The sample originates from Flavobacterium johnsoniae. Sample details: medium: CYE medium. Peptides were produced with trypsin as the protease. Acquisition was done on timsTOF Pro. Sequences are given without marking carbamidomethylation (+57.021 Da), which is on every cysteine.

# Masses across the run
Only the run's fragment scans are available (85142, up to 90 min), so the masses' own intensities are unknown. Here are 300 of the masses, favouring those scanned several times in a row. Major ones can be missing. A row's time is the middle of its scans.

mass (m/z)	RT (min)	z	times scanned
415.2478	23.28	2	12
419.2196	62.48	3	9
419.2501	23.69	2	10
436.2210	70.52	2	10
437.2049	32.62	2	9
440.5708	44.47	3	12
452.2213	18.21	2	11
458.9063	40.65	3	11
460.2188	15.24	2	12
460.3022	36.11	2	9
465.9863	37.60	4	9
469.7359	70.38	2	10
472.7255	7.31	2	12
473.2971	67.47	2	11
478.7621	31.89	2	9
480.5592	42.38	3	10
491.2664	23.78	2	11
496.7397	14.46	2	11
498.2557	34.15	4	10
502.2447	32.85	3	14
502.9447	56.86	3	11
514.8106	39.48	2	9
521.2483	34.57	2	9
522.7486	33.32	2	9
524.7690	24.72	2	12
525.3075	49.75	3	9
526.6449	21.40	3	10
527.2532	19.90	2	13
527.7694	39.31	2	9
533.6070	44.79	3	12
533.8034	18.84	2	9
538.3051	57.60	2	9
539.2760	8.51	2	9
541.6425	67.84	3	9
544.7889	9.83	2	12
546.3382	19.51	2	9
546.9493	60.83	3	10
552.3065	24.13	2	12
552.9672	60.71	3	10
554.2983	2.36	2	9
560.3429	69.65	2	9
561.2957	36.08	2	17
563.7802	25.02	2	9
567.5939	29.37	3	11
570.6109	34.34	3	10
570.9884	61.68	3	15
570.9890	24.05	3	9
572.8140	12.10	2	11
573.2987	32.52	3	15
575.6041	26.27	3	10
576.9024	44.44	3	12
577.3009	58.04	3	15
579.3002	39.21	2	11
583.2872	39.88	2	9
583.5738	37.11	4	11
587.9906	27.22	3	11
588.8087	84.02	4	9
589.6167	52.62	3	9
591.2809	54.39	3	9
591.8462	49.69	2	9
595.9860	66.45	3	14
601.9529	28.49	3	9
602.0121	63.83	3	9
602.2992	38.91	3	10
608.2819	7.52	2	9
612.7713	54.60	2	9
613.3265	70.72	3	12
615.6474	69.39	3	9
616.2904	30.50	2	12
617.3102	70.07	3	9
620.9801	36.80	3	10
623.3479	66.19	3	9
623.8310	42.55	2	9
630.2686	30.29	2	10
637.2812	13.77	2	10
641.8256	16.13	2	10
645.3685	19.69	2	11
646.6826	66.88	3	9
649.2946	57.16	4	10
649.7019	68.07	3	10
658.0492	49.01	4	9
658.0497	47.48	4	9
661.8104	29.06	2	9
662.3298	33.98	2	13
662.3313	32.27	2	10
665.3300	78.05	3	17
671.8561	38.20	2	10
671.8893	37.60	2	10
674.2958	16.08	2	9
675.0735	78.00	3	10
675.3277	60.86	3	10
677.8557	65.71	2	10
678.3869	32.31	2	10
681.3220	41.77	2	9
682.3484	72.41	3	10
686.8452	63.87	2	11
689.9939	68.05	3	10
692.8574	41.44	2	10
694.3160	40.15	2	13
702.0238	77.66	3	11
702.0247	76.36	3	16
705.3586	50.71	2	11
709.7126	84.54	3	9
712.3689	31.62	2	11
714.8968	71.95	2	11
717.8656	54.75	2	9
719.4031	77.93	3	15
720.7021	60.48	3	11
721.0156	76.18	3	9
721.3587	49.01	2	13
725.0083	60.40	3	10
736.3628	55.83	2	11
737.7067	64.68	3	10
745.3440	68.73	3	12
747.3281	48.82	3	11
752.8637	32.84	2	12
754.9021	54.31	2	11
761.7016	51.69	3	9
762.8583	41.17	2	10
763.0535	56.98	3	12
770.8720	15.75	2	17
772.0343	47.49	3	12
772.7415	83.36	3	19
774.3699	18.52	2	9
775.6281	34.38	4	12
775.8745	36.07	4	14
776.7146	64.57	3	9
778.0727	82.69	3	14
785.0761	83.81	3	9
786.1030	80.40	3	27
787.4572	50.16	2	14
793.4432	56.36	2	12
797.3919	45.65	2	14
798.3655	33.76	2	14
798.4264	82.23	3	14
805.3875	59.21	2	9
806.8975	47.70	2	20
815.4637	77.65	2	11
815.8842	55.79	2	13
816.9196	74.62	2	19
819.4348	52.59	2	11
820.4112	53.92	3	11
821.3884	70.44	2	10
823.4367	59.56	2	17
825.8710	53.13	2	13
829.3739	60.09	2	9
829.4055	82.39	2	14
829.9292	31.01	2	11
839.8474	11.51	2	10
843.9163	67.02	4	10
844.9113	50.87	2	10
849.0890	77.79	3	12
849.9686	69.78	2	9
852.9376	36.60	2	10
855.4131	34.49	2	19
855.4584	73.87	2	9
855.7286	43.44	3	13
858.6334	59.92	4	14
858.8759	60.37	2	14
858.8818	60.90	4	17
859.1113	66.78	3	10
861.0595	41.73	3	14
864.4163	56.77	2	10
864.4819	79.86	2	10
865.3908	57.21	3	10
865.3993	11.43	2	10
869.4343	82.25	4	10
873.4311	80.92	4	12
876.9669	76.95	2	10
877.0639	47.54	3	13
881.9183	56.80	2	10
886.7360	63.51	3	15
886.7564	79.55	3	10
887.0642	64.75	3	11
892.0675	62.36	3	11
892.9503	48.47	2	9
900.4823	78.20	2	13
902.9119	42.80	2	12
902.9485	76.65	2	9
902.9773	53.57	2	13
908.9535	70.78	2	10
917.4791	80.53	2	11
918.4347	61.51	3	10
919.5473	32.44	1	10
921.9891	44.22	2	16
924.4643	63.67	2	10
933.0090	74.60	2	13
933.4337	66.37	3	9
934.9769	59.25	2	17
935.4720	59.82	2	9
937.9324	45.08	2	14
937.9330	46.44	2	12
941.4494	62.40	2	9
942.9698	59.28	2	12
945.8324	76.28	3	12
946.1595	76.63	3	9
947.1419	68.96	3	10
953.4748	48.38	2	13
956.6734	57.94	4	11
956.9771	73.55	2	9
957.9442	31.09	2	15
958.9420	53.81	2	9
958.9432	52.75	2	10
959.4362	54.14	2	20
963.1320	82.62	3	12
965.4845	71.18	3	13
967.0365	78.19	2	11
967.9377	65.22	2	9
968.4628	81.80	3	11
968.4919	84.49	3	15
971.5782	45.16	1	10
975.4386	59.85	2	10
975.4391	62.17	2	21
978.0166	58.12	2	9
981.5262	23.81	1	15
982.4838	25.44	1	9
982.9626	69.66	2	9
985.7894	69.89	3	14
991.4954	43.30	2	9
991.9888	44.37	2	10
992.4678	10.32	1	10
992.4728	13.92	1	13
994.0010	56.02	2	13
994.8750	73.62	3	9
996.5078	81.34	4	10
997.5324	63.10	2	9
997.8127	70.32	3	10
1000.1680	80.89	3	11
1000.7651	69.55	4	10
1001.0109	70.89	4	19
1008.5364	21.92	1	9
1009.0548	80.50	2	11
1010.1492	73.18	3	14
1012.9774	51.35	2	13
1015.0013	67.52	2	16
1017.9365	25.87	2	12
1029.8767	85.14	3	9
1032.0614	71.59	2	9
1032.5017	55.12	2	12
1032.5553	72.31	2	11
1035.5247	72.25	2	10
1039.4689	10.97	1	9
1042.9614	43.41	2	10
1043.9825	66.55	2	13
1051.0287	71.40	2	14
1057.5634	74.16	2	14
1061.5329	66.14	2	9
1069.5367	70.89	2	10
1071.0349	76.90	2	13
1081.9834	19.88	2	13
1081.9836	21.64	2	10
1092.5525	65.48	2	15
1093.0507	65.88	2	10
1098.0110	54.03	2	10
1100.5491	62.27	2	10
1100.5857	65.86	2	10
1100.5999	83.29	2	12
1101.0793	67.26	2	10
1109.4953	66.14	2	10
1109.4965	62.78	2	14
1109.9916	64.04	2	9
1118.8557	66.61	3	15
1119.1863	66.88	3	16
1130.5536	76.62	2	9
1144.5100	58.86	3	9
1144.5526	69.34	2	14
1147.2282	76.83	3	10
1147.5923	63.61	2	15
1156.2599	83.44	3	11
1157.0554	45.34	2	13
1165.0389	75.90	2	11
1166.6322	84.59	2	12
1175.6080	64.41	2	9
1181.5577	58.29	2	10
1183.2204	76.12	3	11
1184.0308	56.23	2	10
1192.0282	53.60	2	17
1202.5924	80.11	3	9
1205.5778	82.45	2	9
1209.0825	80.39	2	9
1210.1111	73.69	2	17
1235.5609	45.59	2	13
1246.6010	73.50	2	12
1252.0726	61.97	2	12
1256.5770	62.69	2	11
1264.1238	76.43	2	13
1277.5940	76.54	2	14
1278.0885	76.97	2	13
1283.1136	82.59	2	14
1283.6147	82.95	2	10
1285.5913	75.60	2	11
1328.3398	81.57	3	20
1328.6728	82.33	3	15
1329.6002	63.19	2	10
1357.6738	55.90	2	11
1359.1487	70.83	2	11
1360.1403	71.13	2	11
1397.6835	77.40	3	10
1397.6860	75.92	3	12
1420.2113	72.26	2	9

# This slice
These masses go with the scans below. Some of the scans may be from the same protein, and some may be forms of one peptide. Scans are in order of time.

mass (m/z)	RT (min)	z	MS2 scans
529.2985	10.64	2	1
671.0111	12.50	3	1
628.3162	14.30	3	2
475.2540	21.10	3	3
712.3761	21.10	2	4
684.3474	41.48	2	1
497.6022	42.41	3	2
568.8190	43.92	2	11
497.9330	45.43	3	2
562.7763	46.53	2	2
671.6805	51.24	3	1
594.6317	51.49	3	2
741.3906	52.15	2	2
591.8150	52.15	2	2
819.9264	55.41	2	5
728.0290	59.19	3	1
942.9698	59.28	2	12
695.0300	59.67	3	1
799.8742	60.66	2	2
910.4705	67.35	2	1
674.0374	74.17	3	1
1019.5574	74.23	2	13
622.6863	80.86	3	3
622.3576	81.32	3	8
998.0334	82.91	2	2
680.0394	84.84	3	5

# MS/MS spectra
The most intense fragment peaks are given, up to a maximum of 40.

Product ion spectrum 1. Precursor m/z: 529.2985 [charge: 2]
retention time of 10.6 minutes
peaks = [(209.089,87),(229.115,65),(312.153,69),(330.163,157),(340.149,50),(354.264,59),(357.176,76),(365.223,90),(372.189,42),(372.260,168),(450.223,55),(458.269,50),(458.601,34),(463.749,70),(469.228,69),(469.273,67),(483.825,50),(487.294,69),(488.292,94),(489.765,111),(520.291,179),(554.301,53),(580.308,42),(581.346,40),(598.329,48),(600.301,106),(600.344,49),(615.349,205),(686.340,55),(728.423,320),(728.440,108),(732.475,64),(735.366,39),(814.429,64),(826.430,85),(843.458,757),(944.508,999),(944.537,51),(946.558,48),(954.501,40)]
Possible sequences:
1. LTDIQDKPK 99%
Fragment ions:
m/z 372.260: y3
m/z 487.294: y4
m/z 615.349: y5
m/z 728.423: y6
m/z 843.458: y7
m/z 944.508: y8
m/z 330.163: b3
m/z 686.340: b6
m/z 814.429: b7
m/z 469.273: y4-H2O
m/z 598.329: y5-NH3
m/z 826.430: y7-NH3
m/z 463.749: y8-H2O++
m/z 312.153: b3-H2O
m/z 520.291: prec-H2O++
m/z 357.176: internal-DIQ
m/z 372.189: internal-QDK

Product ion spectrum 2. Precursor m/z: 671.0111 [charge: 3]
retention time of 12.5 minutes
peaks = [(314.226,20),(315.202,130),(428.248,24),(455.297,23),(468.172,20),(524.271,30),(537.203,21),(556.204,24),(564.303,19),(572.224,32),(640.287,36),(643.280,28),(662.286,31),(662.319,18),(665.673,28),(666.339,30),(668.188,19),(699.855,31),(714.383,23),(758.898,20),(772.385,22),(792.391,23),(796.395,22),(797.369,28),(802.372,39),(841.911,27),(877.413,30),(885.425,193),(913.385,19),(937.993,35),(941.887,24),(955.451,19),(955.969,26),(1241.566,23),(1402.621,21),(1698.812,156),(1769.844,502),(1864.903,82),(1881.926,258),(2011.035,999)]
Possible sequences:
1. KIADANEAAAQREEQAPAK 90%
Fragment ions:
m/z 315.202: y3
m/z 772.385: y7
m/z 564.303: y10++
m/z 699.855: y13++
m/z 792.391: y15++
m/z 1698.812: y16
m/z 1769.844: y17
m/z 885.425: y17++
m/z 428.248: b4
m/z 1864.903: b18
m/z 796.395: b8-NH3
m/z 2011.035: prec

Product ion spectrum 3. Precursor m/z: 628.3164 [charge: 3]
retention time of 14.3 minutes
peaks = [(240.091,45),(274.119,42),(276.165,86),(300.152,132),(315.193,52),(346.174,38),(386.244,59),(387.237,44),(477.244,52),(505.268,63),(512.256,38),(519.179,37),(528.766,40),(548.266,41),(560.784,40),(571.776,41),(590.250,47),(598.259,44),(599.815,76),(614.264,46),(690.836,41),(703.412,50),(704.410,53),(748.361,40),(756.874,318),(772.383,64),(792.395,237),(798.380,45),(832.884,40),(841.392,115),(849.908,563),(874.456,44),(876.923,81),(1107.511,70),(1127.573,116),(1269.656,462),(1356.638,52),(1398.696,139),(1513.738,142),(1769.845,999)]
Relative to scan 2, the neutral mass is about 128.08 Da lighter. Recurring here: scan 2's y7, y15++ and y17.
Possible sequences:
1. IADANEAAAQREEQAPAK 99%
Fragment ions:
m/z 386.244: y4
m/z 772.383: y7
m/z 528.766: y9++
m/z 1127.573: y10
m/z 599.815: y11++
m/z 1269.656: y12
m/z 1398.696: y13
m/z 756.874: y14++
m/z 792.395: y15++
m/z 849.908: y16++
m/z 1769.845: y17
m/z 300.152: b3
m/z 690.836: y13-H2O++
m/z 748.361: y14-NH3++
m/z 841.392: y16-NH3++
m/z 876.923: y17-NH3++

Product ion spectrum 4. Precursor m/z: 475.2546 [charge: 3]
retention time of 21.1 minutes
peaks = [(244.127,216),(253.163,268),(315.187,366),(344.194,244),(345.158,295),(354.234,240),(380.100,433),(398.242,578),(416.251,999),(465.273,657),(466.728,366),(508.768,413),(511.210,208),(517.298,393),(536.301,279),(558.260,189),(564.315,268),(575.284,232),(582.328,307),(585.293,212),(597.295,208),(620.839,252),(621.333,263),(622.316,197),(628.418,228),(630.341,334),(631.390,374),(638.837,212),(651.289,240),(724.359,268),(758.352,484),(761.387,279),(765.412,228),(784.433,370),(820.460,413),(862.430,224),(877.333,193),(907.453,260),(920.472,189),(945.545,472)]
Possible sequences:
1. FDTNKSTLTPTAK 90%
Fragment ions:
m/z 416.251: y4
m/z 517.298: y5
m/z 638.837: y12++
m/z 907.453: b8
m/z 398.242: y4-H2O
m/z 465.273: y9-NH3++
m/z 344.194: internal-TNK

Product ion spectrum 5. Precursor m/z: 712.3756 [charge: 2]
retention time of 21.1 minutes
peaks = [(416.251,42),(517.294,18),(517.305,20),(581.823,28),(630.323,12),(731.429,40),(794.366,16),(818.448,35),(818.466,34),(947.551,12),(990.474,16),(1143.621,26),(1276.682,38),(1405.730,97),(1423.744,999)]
Possible sequences:
1. FDTNKSTLTPTAK 99%
Fragment ions:
m/z 416.251: y4
m/z 517.294: y5
m/z 731.429: y7
m/z 818.466: y8
m/z 1276.682: y12
m/z 794.366: b7
m/z 1143.621: y11-H2O
m/z 990.474: b9-H2O
m/z 630.323: b12-H2O++
m/z 1423.744: prec

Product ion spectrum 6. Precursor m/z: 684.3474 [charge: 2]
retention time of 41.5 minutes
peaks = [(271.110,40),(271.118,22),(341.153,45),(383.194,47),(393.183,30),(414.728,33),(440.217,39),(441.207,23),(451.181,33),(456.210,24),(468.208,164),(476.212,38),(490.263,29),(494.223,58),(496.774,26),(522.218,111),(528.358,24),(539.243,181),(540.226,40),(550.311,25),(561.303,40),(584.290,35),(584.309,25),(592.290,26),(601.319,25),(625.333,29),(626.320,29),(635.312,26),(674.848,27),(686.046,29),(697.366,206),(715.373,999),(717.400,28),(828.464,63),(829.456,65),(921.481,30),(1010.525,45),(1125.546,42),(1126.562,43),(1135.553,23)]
Possible sequences:
1. EIDQ(-nh3)ALPGASVER 70%
Fragment ions:
m/z 490.263: y4
m/z 561.303: y5
m/z 715.373: y7
m/z 828.464: y8
m/z 414.728: y8++
m/z 1010.525: y10
m/z 1125.546: y11
m/z 540.226: b5
m/z 697.366: y7-H2O
m/z 451.181: b4-H2O
m/z 522.218: b5-H2O
m/z 635.312: b6-H2O

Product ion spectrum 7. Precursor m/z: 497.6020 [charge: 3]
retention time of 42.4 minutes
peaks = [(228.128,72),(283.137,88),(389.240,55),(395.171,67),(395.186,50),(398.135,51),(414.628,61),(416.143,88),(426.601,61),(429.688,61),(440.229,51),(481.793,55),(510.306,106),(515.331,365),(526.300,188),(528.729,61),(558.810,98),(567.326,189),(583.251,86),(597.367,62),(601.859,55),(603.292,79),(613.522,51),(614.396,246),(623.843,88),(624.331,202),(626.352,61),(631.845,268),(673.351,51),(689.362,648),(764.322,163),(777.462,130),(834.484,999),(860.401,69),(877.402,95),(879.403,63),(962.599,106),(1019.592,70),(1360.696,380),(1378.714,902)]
Possible sequences:
1. IDENGKGYVNIIR 99%
Fragment ions:
m/z 515.331: y4
m/z 614.396: y5
m/z 777.462: y6
m/z 389.240: y6++
m/z 834.484: y7
m/z 481.793: y8++
m/z 1019.592: y9
m/z 510.306: y9++
m/z 567.326: y10++
m/z 631.845: y11++
m/z 689.362: y12++
m/z 877.402: b8
m/z 597.367: y5-NH3
m/z 558.810: y10-NH3++
m/z 1360.696: y12-NH3
m/z 416.143: internal-DENG

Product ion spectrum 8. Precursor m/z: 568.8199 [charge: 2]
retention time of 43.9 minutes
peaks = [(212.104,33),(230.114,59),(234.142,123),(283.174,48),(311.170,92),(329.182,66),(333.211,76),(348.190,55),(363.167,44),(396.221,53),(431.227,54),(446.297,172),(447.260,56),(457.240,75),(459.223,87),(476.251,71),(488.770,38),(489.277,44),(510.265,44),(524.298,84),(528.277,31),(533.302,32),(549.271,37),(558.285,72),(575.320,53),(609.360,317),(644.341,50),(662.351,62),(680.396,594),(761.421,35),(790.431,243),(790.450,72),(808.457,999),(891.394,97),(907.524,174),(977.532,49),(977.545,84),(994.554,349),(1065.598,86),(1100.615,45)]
Possible sequences:
1. AASVQAYLVSK 99%
Fragment ions:
m/z 234.142: y2
m/z 333.211: y3
m/z 446.297: y4
m/z 609.360: y5
m/z 680.396: y6
m/z 808.457: y7
m/z 907.524: y8
m/z 994.554: y9
m/z 1065.598: y10
m/z 533.302: y10++
m/z 230.114: b3
m/z 329.182: b4
m/z 457.240: b5
m/z 528.277: b6
m/z 790.450: y7-H2O
m/z 396.221: y7-NH3++
m/z 977.532: y9-NH3
m/z 524.298: y10-H2O++
m/z 212.104: b3-H2O
m/z 311.170: b4-H2O
m/z 510.265: b6-H2O
m/z 348.190: internal-AYL
m/z 363.167: internal-QAY
m/z 447.260: internal-AYLV
m/z 476.251: internal-QAYL

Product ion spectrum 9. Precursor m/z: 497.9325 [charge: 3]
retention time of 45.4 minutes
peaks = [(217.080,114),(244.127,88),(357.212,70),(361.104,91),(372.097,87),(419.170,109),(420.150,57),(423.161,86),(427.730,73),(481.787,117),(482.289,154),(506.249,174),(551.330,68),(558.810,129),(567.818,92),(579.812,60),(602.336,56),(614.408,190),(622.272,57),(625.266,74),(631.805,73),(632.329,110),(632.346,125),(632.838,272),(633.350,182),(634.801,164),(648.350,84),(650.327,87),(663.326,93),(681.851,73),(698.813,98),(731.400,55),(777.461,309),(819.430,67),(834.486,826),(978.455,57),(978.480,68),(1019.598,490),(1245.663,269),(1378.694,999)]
Relative to scan 7, this peptide measures about 0.99 Da heavier. The peaks in common include scan 7's y5, y6, y7, y8++ and y9. Shifted by that mass, divided by the ion's charge: that scan's y10++ to 567.818, y11++ to 632.346.
Possible sequences:
1. IDEN(deam)GKGYVNIIR 98%
Fragment ions:
m/z 614.408: y5
m/z 777.461: y6
m/z 834.486: y7
m/z 481.787: y8++
m/z 1019.598: y9
m/z 567.818: y10++
m/z 632.346: y11++
m/z 1378.694: y12
m/z 1245.663: y11-H2O
m/z 650.327: b12-H2O++

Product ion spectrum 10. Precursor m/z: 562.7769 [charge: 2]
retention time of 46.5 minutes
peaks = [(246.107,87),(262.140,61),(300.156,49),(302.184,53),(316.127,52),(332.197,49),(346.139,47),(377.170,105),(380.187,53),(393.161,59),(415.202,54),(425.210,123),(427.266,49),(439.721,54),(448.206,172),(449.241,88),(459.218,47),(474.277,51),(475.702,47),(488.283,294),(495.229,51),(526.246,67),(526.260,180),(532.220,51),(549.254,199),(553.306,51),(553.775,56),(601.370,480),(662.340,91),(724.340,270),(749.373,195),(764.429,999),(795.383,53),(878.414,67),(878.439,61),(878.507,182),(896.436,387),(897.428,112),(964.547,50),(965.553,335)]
Possible sequences:
1. VEFSITAN(deam)DK 98%
Fragment ions:
m/z 262.140: y2
m/z 377.170: y3
m/z 448.206: y4
m/z 549.254: y5
m/z 662.340: y6
m/z 749.373: y7
m/z 896.436: y8
m/z 532.220: y5-NH3
m/z 878.414: y8-H2O
m/z 439.721: y8-H2O++
m/z 553.775: prec-H2O++
m/z 449.241: internal-FSIT

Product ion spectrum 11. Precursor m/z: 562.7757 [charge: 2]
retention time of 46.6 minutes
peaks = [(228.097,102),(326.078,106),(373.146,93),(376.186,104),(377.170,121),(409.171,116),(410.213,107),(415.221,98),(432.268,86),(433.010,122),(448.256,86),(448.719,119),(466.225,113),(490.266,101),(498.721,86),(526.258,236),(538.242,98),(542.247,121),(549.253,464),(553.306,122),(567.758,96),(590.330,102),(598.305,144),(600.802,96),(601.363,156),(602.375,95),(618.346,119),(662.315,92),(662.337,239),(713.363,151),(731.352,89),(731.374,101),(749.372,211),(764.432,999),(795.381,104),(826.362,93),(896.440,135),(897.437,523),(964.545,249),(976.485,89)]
The same precursor as scan 10 and at about the same time. Recurring here: scan 10's y3, y5, y6, y7 and y8.
Possible sequences:
1. VEFSITAN(deam)DK 95%
Fragment ions:
m/z 377.170: y3
m/z 549.253: y5
m/z 662.337: y6
m/z 749.372: y7
m/z 896.440: y8
m/z 448.719: y8++
m/z 376.186: b3
m/z 731.352: y7-H2O

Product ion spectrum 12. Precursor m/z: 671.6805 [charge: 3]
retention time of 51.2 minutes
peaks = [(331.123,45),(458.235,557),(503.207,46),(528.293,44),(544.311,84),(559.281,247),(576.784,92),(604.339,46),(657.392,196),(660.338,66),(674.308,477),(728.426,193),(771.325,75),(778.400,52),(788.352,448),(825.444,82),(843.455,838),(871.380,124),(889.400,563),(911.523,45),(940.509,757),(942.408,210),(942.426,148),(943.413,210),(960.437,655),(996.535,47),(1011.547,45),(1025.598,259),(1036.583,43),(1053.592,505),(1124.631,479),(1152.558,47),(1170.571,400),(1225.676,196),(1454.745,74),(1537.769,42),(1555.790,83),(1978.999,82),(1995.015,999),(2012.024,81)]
Possible sequences:
1. KTSGLGIADPIATNDTPEGR 99%
Fragment ions:
m/z 458.235: y4
m/z 559.281: y5
m/z 674.308: y6
m/z 788.352: y7
m/z 889.400: y8
m/z 960.437: y9
m/z 1170.571: y11
m/z 544.311: b6
m/z 657.392: b7
m/z 728.426: b8
m/z 843.455: b9
m/z 940.509: b10
m/z 1053.592: b11
m/z 1124.631: b12
m/z 1225.676: b13
m/z 1454.745: b15
m/z 1555.790: b16
m/z 778.400: b16++
m/z 771.325: y7-NH3
m/z 942.426: y9-H2O
m/z 943.413: y9-NH3
m/z 1152.558: y11-H2O
m/z 576.784: y11-H2O++
m/z 825.444: b9-H2O
m/z 604.339: b13-H2O++
m/z 1537.769: b16-H2O
m/z 1025.598: a11
m/z 331.123: internal-TND

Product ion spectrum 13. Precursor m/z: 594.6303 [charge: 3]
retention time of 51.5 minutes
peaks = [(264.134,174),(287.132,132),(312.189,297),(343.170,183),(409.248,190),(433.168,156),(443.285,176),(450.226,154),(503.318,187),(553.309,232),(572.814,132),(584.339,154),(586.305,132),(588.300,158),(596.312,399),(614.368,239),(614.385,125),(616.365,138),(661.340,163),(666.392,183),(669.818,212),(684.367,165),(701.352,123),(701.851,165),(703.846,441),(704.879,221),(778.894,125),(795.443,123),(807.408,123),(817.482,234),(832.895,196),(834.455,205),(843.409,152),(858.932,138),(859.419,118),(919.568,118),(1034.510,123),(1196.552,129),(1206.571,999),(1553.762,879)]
Against scan 10, this peptide measures about 657.33 Da heavier. Shifted by that mass: scan 10's y3 to 1034.510 (y9 here), y5 to 1206.571 (y11 here), y8 to 1553.762 (y14 here).
Possible sequences:
1. VEFSITANDKMVNDAK 90%
Fragment ions:
m/z 1034.510: y9
m/z 1206.571: y11
m/z 703.846: y13++
m/z 1553.762: y14
m/z 832.895: y15-H2O++

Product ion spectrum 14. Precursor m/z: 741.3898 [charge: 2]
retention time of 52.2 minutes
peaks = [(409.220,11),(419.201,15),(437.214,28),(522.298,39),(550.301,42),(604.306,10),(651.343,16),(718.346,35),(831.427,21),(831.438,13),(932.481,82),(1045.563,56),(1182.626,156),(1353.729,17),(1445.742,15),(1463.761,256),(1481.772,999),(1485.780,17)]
Possible sequences:
1. EGIHLTLNENSVR 99%
Fragment ions:
m/z 604.306: y5
m/z 718.346: y6
m/z 831.427: y7
m/z 932.481: y8
m/z 1045.563: y9
m/z 1182.626: y10
m/z 437.214: b4
m/z 550.301: b5
m/z 651.343: b6
m/z 419.201: b4-H2O
m/z 409.220: a4
m/z 1481.772: prec

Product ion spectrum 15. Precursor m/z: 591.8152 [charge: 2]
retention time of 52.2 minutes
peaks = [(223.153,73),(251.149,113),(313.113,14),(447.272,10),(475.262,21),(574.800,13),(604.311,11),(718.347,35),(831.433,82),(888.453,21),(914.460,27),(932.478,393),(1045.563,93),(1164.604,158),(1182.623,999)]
Against scan 14, this peptide measures about 299.15 Da lighter. Recurring here: scan 14's y5, y6, y7, y8 and y9. Shifted by that mass: that scan's b5 to 251.149 (b2 here).
Possible sequences:
1. HLTLNENSVR 99%
Fragment ions:
m/z 475.262: y4
m/z 604.311: y5
m/z 718.347: y6
m/z 831.433: y7
m/z 932.478: y8
m/z 1045.563: y9
m/z 251.149: b2
m/z 914.460: y8-H2O
m/z 447.272: b4-H2O
m/z 223.153: a2
m/z 1182.623: prec

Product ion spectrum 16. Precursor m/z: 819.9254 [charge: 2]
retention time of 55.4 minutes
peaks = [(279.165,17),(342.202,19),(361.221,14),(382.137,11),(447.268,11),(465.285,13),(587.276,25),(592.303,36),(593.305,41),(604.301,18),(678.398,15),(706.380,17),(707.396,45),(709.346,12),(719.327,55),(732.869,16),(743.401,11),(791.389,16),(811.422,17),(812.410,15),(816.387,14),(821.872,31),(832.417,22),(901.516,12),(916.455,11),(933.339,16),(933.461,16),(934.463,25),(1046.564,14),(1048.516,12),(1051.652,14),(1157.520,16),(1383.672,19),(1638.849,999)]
Possible sequences:
1. VGEGIHLTLN(deam)ENSVR 95%
Fragment ions:
m/z 361.221: y3
m/z 604.301: y5
m/z 719.327: y6
m/z 832.417: y7
m/z 933.461: y8
m/z 1046.564: y9
m/z 592.303: y10++
m/z 593.305: b6
m/z 706.380: b7
m/z 732.869: b14++
m/z 587.276: y5-NH3
m/z 916.455: y8-NH3
m/z 811.422: prec-NH3++
m/z 1638.849: prec

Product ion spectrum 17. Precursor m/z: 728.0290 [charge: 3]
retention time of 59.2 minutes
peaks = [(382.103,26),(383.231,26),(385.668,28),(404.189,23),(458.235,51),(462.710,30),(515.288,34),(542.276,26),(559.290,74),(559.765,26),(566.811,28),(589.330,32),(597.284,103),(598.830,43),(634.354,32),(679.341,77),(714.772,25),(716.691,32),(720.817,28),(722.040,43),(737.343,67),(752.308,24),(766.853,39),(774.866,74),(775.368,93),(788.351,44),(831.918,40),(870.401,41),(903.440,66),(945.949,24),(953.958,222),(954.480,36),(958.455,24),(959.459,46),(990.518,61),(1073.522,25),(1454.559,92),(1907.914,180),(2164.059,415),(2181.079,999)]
Possible sequences:
1. FKTSGLGIADPIATNDTPEGR with a sodium ion in place of a proton (+21.982 Da); the site is not settled 40%
Fragment ions:
m/z 458.235: y4
m/z 788.351: y7
m/z 1073.522: y10
m/z 774.866: y15++
m/z 903.440: y18++
m/z 953.958: y19++
m/z 634.354: b6
m/z 737.343: y14-H2O++
m/z 383.231: internal-PIAT
m/z 775.368: y15++ M+1

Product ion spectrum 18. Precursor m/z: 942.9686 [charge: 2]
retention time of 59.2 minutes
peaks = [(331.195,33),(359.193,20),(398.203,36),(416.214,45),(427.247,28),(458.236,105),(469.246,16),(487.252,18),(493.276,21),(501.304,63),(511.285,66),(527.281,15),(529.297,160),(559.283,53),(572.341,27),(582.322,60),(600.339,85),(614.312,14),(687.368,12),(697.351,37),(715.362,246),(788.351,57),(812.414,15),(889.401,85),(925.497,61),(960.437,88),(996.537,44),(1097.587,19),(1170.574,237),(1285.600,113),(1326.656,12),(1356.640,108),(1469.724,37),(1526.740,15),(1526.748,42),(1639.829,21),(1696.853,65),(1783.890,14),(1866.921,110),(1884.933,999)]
Compared with scan 12, this peptide measures about 128.10 Da lighter. Shared peaks include that scan's y4, y5, y7, y8, y9 and y11. Moved by the same mass: scan 12's b6 to 416.214 (b5 here), b7 to 529.297 (b6 here), b8 to 600.339 (b7 here), b9 to 715.362 (b8 here), b10 to 812.414 (b9 here).
Possible sequences:
1. TSGLGIADPIATNDTPEGR 99%
Fragment ions:
m/z 458.236: y4
m/z 559.283: y5
m/z 788.351: y7
m/z 889.401: y8
m/z 960.437: y9
m/z 1170.574: y11
m/z 1285.600: y12
m/z 1356.640: y13
m/z 1469.724: y14
m/z 1526.748: y15
m/z 1639.829: y16
m/z 1696.853: y17
m/z 1783.890: y18
m/z 359.193: b4
m/z 416.214: b5
m/z 529.297: b6
m/z 600.339: b7
m/z 715.362: b8
m/z 812.414: b9
m/z 925.497: b10
m/z 996.537: b11
m/z 1097.587: b12
m/z 1326.656: b14
m/z 398.203: b5-H2O
m/z 511.285: b6-H2O
m/z 582.322: b7-H2O
m/z 697.351: b8-H2O
m/z 331.195: a4
m/z 501.304: a6
m/z 572.341: a7
m/z 687.368: a8
m/z 1884.933: prec

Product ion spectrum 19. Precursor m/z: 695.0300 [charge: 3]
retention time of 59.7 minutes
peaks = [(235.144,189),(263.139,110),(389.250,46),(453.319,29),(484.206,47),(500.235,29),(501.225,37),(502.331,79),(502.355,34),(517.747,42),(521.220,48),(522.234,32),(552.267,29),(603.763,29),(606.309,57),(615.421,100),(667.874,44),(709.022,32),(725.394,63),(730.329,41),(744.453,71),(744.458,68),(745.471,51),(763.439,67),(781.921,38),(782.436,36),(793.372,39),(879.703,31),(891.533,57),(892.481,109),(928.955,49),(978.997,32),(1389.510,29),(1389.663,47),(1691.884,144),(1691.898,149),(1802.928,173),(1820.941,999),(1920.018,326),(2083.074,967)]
Possible sequences:
1. YVEEIDRESAFEILNKK 99%
Fragment ions:
m/z 389.250: y3
m/z 502.331: y4
m/z 615.421: y5
m/z 744.458: y6
m/z 891.533: y7
m/z 667.874: y11++
m/z 725.394: y12++
m/z 781.921: y13++
m/z 1691.898: y14
m/z 1820.941: y15
m/z 1920.018: y16
m/z 263.139: b2
m/z 521.220: b4
m/z 517.747: b8++
m/z 1802.928: y15-H2O
m/z 235.144: a2
m/z 2083.074: prec

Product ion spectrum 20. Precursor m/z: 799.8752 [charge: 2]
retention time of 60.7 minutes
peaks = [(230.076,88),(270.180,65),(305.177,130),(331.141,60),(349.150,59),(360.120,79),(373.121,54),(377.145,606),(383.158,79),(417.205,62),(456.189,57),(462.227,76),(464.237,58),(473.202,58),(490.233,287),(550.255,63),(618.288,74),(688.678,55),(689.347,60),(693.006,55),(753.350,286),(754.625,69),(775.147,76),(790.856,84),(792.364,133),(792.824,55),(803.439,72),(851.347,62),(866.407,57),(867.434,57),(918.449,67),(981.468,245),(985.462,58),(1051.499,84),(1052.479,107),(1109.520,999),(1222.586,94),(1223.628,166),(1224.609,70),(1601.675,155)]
Possible sequences:
1. DNFIQDINNGYSAK 90%
Fragment ions:
m/z 305.177: y3
m/z 753.350: y7
m/z 981.468: y9
m/z 1109.520: y10
m/z 1222.586: y11
m/z 230.076: b2
m/z 377.145: b3
m/z 490.233: b4
m/z 618.288: b5
m/z 360.120: b3-NH3
m/z 473.202: b4-NH3
m/z 349.150: a3
m/z 790.856: prec-H2O++

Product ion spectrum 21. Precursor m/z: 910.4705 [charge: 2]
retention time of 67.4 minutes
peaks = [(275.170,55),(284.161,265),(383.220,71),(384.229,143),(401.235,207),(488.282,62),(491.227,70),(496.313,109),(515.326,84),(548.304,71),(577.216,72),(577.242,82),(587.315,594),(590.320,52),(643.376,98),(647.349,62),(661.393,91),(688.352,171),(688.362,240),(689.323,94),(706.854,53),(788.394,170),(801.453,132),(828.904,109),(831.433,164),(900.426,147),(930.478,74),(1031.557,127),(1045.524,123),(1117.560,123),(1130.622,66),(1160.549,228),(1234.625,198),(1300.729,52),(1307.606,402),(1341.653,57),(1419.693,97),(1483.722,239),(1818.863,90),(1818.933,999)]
Possible sequences: unassigned
A peptide near this m/z would explain some peaks: ISTVIFDDELTPSQQK, 2+, precursor 910.97. Ions: y2 275.170, y5 587.315, b6 661.393, y6 688.362, y10 1160.549, b11 1234.625, y11 1307.606

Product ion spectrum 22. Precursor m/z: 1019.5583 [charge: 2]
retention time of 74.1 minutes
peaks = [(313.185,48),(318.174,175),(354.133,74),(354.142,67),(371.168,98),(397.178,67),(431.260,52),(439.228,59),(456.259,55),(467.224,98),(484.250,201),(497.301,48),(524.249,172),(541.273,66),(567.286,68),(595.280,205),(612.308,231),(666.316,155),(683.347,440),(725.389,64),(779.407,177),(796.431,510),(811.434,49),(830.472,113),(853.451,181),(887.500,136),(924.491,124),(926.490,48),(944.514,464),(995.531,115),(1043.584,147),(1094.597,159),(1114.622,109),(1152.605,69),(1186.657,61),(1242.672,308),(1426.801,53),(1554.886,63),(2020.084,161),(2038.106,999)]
Possible sequences:
1. GGNAALGAAIGAAVGGGTGALIGNK 99%
Fragment ions:
m/z 318.174: y3
m/z 431.260: y4
m/z 830.472: y9
m/z 887.500: y10
m/z 944.514: y11
m/z 1043.584: y12
m/z 1114.622: y13
m/z 1242.672: y15
m/z 1426.801: y17
m/z 371.168: b5
m/z 484.250: b6
m/z 541.273: b7
m/z 612.308: b8
m/z 683.347: b9
m/z 796.431: b10
m/z 853.451: b11
m/z 924.491: b12
m/z 995.531: b13
m/z 1094.597: b14
m/z 354.142: b5-NH3
m/z 467.224: b6-NH3
m/z 524.249: b7-NH3
m/z 595.280: b8-NH3
m/z 666.316: b9-NH3
m/z 779.407: b10-NH3
m/z 456.259: a6
m/z 2038.106: prec
m/z 313.185: internal-AALG

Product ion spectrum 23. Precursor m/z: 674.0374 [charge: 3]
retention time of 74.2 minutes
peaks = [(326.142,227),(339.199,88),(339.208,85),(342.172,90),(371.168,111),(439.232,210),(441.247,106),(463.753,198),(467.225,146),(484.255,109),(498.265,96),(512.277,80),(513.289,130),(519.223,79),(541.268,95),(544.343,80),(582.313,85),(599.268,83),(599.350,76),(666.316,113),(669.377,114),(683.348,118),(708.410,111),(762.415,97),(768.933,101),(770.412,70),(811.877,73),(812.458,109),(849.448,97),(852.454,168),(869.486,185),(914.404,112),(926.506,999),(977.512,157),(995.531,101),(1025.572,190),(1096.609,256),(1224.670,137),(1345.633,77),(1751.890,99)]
Possible sequences:
1. GGNAALGAAIGAAVGGGT(-h2o)GALIGNK 35%
Fragment ions:
m/z 544.343: y5
m/z 812.458: y9
m/z 869.486: y10
m/z 926.506: y11
m/z 463.753: y11++
m/z 1025.572: y12
m/z 513.289: y12++
m/z 1096.609: y13
m/z 1224.670: y15
m/z 669.377: y16++
m/z 768.933: y19++
m/z 371.168: b5
m/z 484.255: b6
m/z 541.268: b7
m/z 683.348: b9
m/z 995.531: b13
m/z 852.454: y10-NH3
m/z 467.225: b6-NH3
m/z 666.316: b9-NH3
m/z 977.512: b13-H2O

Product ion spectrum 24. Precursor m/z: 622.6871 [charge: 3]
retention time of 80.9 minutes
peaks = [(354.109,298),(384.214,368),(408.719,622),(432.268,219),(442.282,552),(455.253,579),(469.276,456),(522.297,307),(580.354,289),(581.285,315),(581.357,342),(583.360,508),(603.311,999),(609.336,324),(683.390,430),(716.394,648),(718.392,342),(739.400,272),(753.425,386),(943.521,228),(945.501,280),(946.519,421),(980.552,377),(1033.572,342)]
Possible sequences:
1. GAGIGAVAGGVIGAVLGNN(deam)LGK 25%
2. GAGIGAVAGGVIGAVLGN(deam)NLGK 20%
The site of the modification is ambiguous.
Fragment ions for the first candidate:
m/z 603.311: y6
m/z 716.394: y7
m/z 943.521: y10
m/z 980.552: b13
m/z 1033.572: b14-H2O

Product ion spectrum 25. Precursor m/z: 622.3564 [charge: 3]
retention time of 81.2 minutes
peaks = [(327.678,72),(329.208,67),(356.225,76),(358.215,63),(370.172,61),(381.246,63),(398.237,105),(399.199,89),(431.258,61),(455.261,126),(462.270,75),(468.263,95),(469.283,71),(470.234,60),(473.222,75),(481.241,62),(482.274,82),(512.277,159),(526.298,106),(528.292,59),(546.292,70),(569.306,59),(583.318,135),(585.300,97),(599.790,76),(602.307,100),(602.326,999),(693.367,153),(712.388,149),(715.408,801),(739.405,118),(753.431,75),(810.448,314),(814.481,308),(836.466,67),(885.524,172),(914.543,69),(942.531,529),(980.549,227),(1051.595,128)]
Possible sequences:
1. GAGIGAVAGGVIGAVLGNNLGK 90%
Fragment ions:
m/z 431.258: y4
m/z 602.326: y6
m/z 715.408: y7
m/z 358.215: y7++
m/z 814.481: y8
m/z 885.524: y9
m/z 942.531: y10
m/z 526.298: b7
m/z 810.448: b11
m/z 980.549: b13
m/z 1051.595: b14
m/z 585.300: y6-NH3
m/z 693.367: b10-H2O
m/z 399.199: internal-LGNN

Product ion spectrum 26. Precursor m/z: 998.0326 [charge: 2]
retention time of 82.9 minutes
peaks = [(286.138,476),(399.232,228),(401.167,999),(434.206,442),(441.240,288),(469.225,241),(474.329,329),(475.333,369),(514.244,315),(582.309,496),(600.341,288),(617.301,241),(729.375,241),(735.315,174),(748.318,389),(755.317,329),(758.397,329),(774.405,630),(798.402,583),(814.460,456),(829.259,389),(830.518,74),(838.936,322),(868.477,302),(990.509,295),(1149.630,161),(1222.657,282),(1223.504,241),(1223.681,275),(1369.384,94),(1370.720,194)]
Possible sequences:
1. IDGDLIFPPNYFETIIK 90%
Fragment ions:
m/z 474.329: y4
m/z 286.138: b3
m/z 401.167: b4
m/z 774.405: b7

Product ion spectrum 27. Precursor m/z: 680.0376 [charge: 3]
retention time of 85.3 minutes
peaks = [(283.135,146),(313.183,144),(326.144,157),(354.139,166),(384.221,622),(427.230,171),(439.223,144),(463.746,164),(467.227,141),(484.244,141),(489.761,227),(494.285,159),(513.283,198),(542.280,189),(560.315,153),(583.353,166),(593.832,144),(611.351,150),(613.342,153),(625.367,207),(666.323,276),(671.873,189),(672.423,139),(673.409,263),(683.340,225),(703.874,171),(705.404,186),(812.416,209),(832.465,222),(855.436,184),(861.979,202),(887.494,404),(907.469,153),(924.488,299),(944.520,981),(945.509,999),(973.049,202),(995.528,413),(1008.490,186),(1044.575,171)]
Same neutral mass as scan 22, in a different charge state, but 11 min later. Recurring here: that scan's b6, b9, b12, b13, y10 and y11.
Possible sequences:
1. GGNAALGAAIGAAVGGGTGALIGNK 90%
Fragment ions:
m/z 887.494: y10
m/z 944.520: y11
m/z 484.244: b6
m/z 683.340: b9
m/z 924.488: b12
m/z 995.528: b13
m/z 513.283: y12-H2O++
m/z 613.342: y15-NH3++
m/z 705.404: y17-NH3++
m/z 354.139: b5-NH3
m/z 467.227: b6-NH3
m/z 666.323: b9-NH3
m/z 907.469: b12-NH3

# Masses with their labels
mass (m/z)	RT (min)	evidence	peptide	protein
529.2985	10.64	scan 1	LTDIQDKPK	Helicase HerA-like C-terminal domain-containing protein (A0A1M5T770)
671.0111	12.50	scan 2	KIADANEAAAQREEQAPAK	Helicase HerA-like C-terminal domain-containing protein (A0A1M5T770)
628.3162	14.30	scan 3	IADANEAAAQREEQAPAK	Helicase HerA-like C-terminal domain-containing protein (A0A1M5T770)
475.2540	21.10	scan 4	FDTNKSTLTPTAK	OmpA/MotB domain protein (A5FNC8)
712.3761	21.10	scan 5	FDTNKSTLTPTAK	OmpA/MotB domain protein (A5FNC8)
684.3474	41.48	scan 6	EIDQ(-nh3)ALPGASVER (uncertain)	OmpA/MotB domain protein (A5FNC8), if the peptide is right
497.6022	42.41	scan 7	IDENGKGYVNIIR	Helicase HerA-like C-terminal domain-containing protein (A0A1M5T770)
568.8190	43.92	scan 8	AASVQAYLVSK	OmpA/MotB domain protein (A5FNC8)
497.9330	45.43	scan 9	IDEN(deam)GKGYVNIIR	Helicase HerA-like C-terminal domain-containing protein (A0A1M5T770)
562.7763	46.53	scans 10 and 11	VEFSITAN(deam)DK	OmpA/MotB domain protein (A5FNC8)
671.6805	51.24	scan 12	KTSGLGIADPIATNDTPEGR	OmpA/MotB domain protein (A5FNC8)
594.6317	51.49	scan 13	VEFSITANDKMVNDAK	OmpA/MotB domain protein (A5FNC8)
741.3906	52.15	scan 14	EGIHLTLNENSVR	OmpA/MotB domain protein (A5FNC8)
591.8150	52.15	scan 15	HLTLNENSVR	OmpA/MotB domain protein (A5FNC8)
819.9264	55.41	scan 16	VGEGIHLTLN(deam)ENSVR	OmpA/MotB domain protein (A5FNC8)
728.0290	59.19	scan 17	FKTSGLGIADPIATNDTPEGR and a sodium ion in place of a proton (+21.982 Da), position not fixed by the fragments (only a guess)	OmpA/MotB domain protein (A5FNC8), if the peptide is right
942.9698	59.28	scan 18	TSGLGIADPIATNDTPEGR	OmpA/MotB domain protein (A5FNC8)
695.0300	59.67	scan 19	YVEEIDRESAFEILNKK	Helicase HerA-like C-terminal domain-containing protein (A0A1M5T770)
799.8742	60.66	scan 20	DNFIQDINNGYSAK	Helicase HerA-like C-terminal domain-containing protein (A0A1M5T770)
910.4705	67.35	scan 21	unassigned	-
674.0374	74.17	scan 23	GGNAALGAAIGAAVGGGT(-h2o)GALIGNK (only a guess)	OmpA/MotB domain protein (A5FNC8), if the peptide is right
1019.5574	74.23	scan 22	GGNAALGAAIGAAVGGGTGALIGNK	OmpA/MotB domain protein (A5FNC8)
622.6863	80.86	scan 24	GAGIGAVAGGVIGAVLGNN(deam)LGK (only a guess)	OmpA/MotB domain protein (A5FNC8), if the peptide is right
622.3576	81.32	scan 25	GAGIGAVAGGVIGAVLGNNLGK	OmpA/MotB domain protein (A5FNC8)
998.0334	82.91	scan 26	IDGDLIFPPNYFETIIK	Candidate beta-glycosyltransferase Glycosyltransferase family 2 (A5FMT3)
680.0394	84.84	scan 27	GGNAALGAAIGAAVGGGTGALIGNK	OmpA/MotB domain protein (A5FNC8)

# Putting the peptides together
- Scans 1, 2, 3, 7, 9, 19 and 20: 6 peptides of Helicase HerA-like C-terminal domain-containing protein (SAMN05444388_11114, A0A1M5T770). These scans cover residues 5-18, 236-257 and 432-466 of its 505 residues.
- Scans 4, 5, 8, 10, 11, 12, 13, 14, 15, 16, 18, 22, 25 and 27: 11 peptides of OmpA/MotB domain protein (Fjoh_0258, A5FNC8). These scans cover residues 34-80, 100-127, 168-178, 186-205 and 211-226 of its 231 residues. Scans 6, 17, 23 and 24 may belong here too.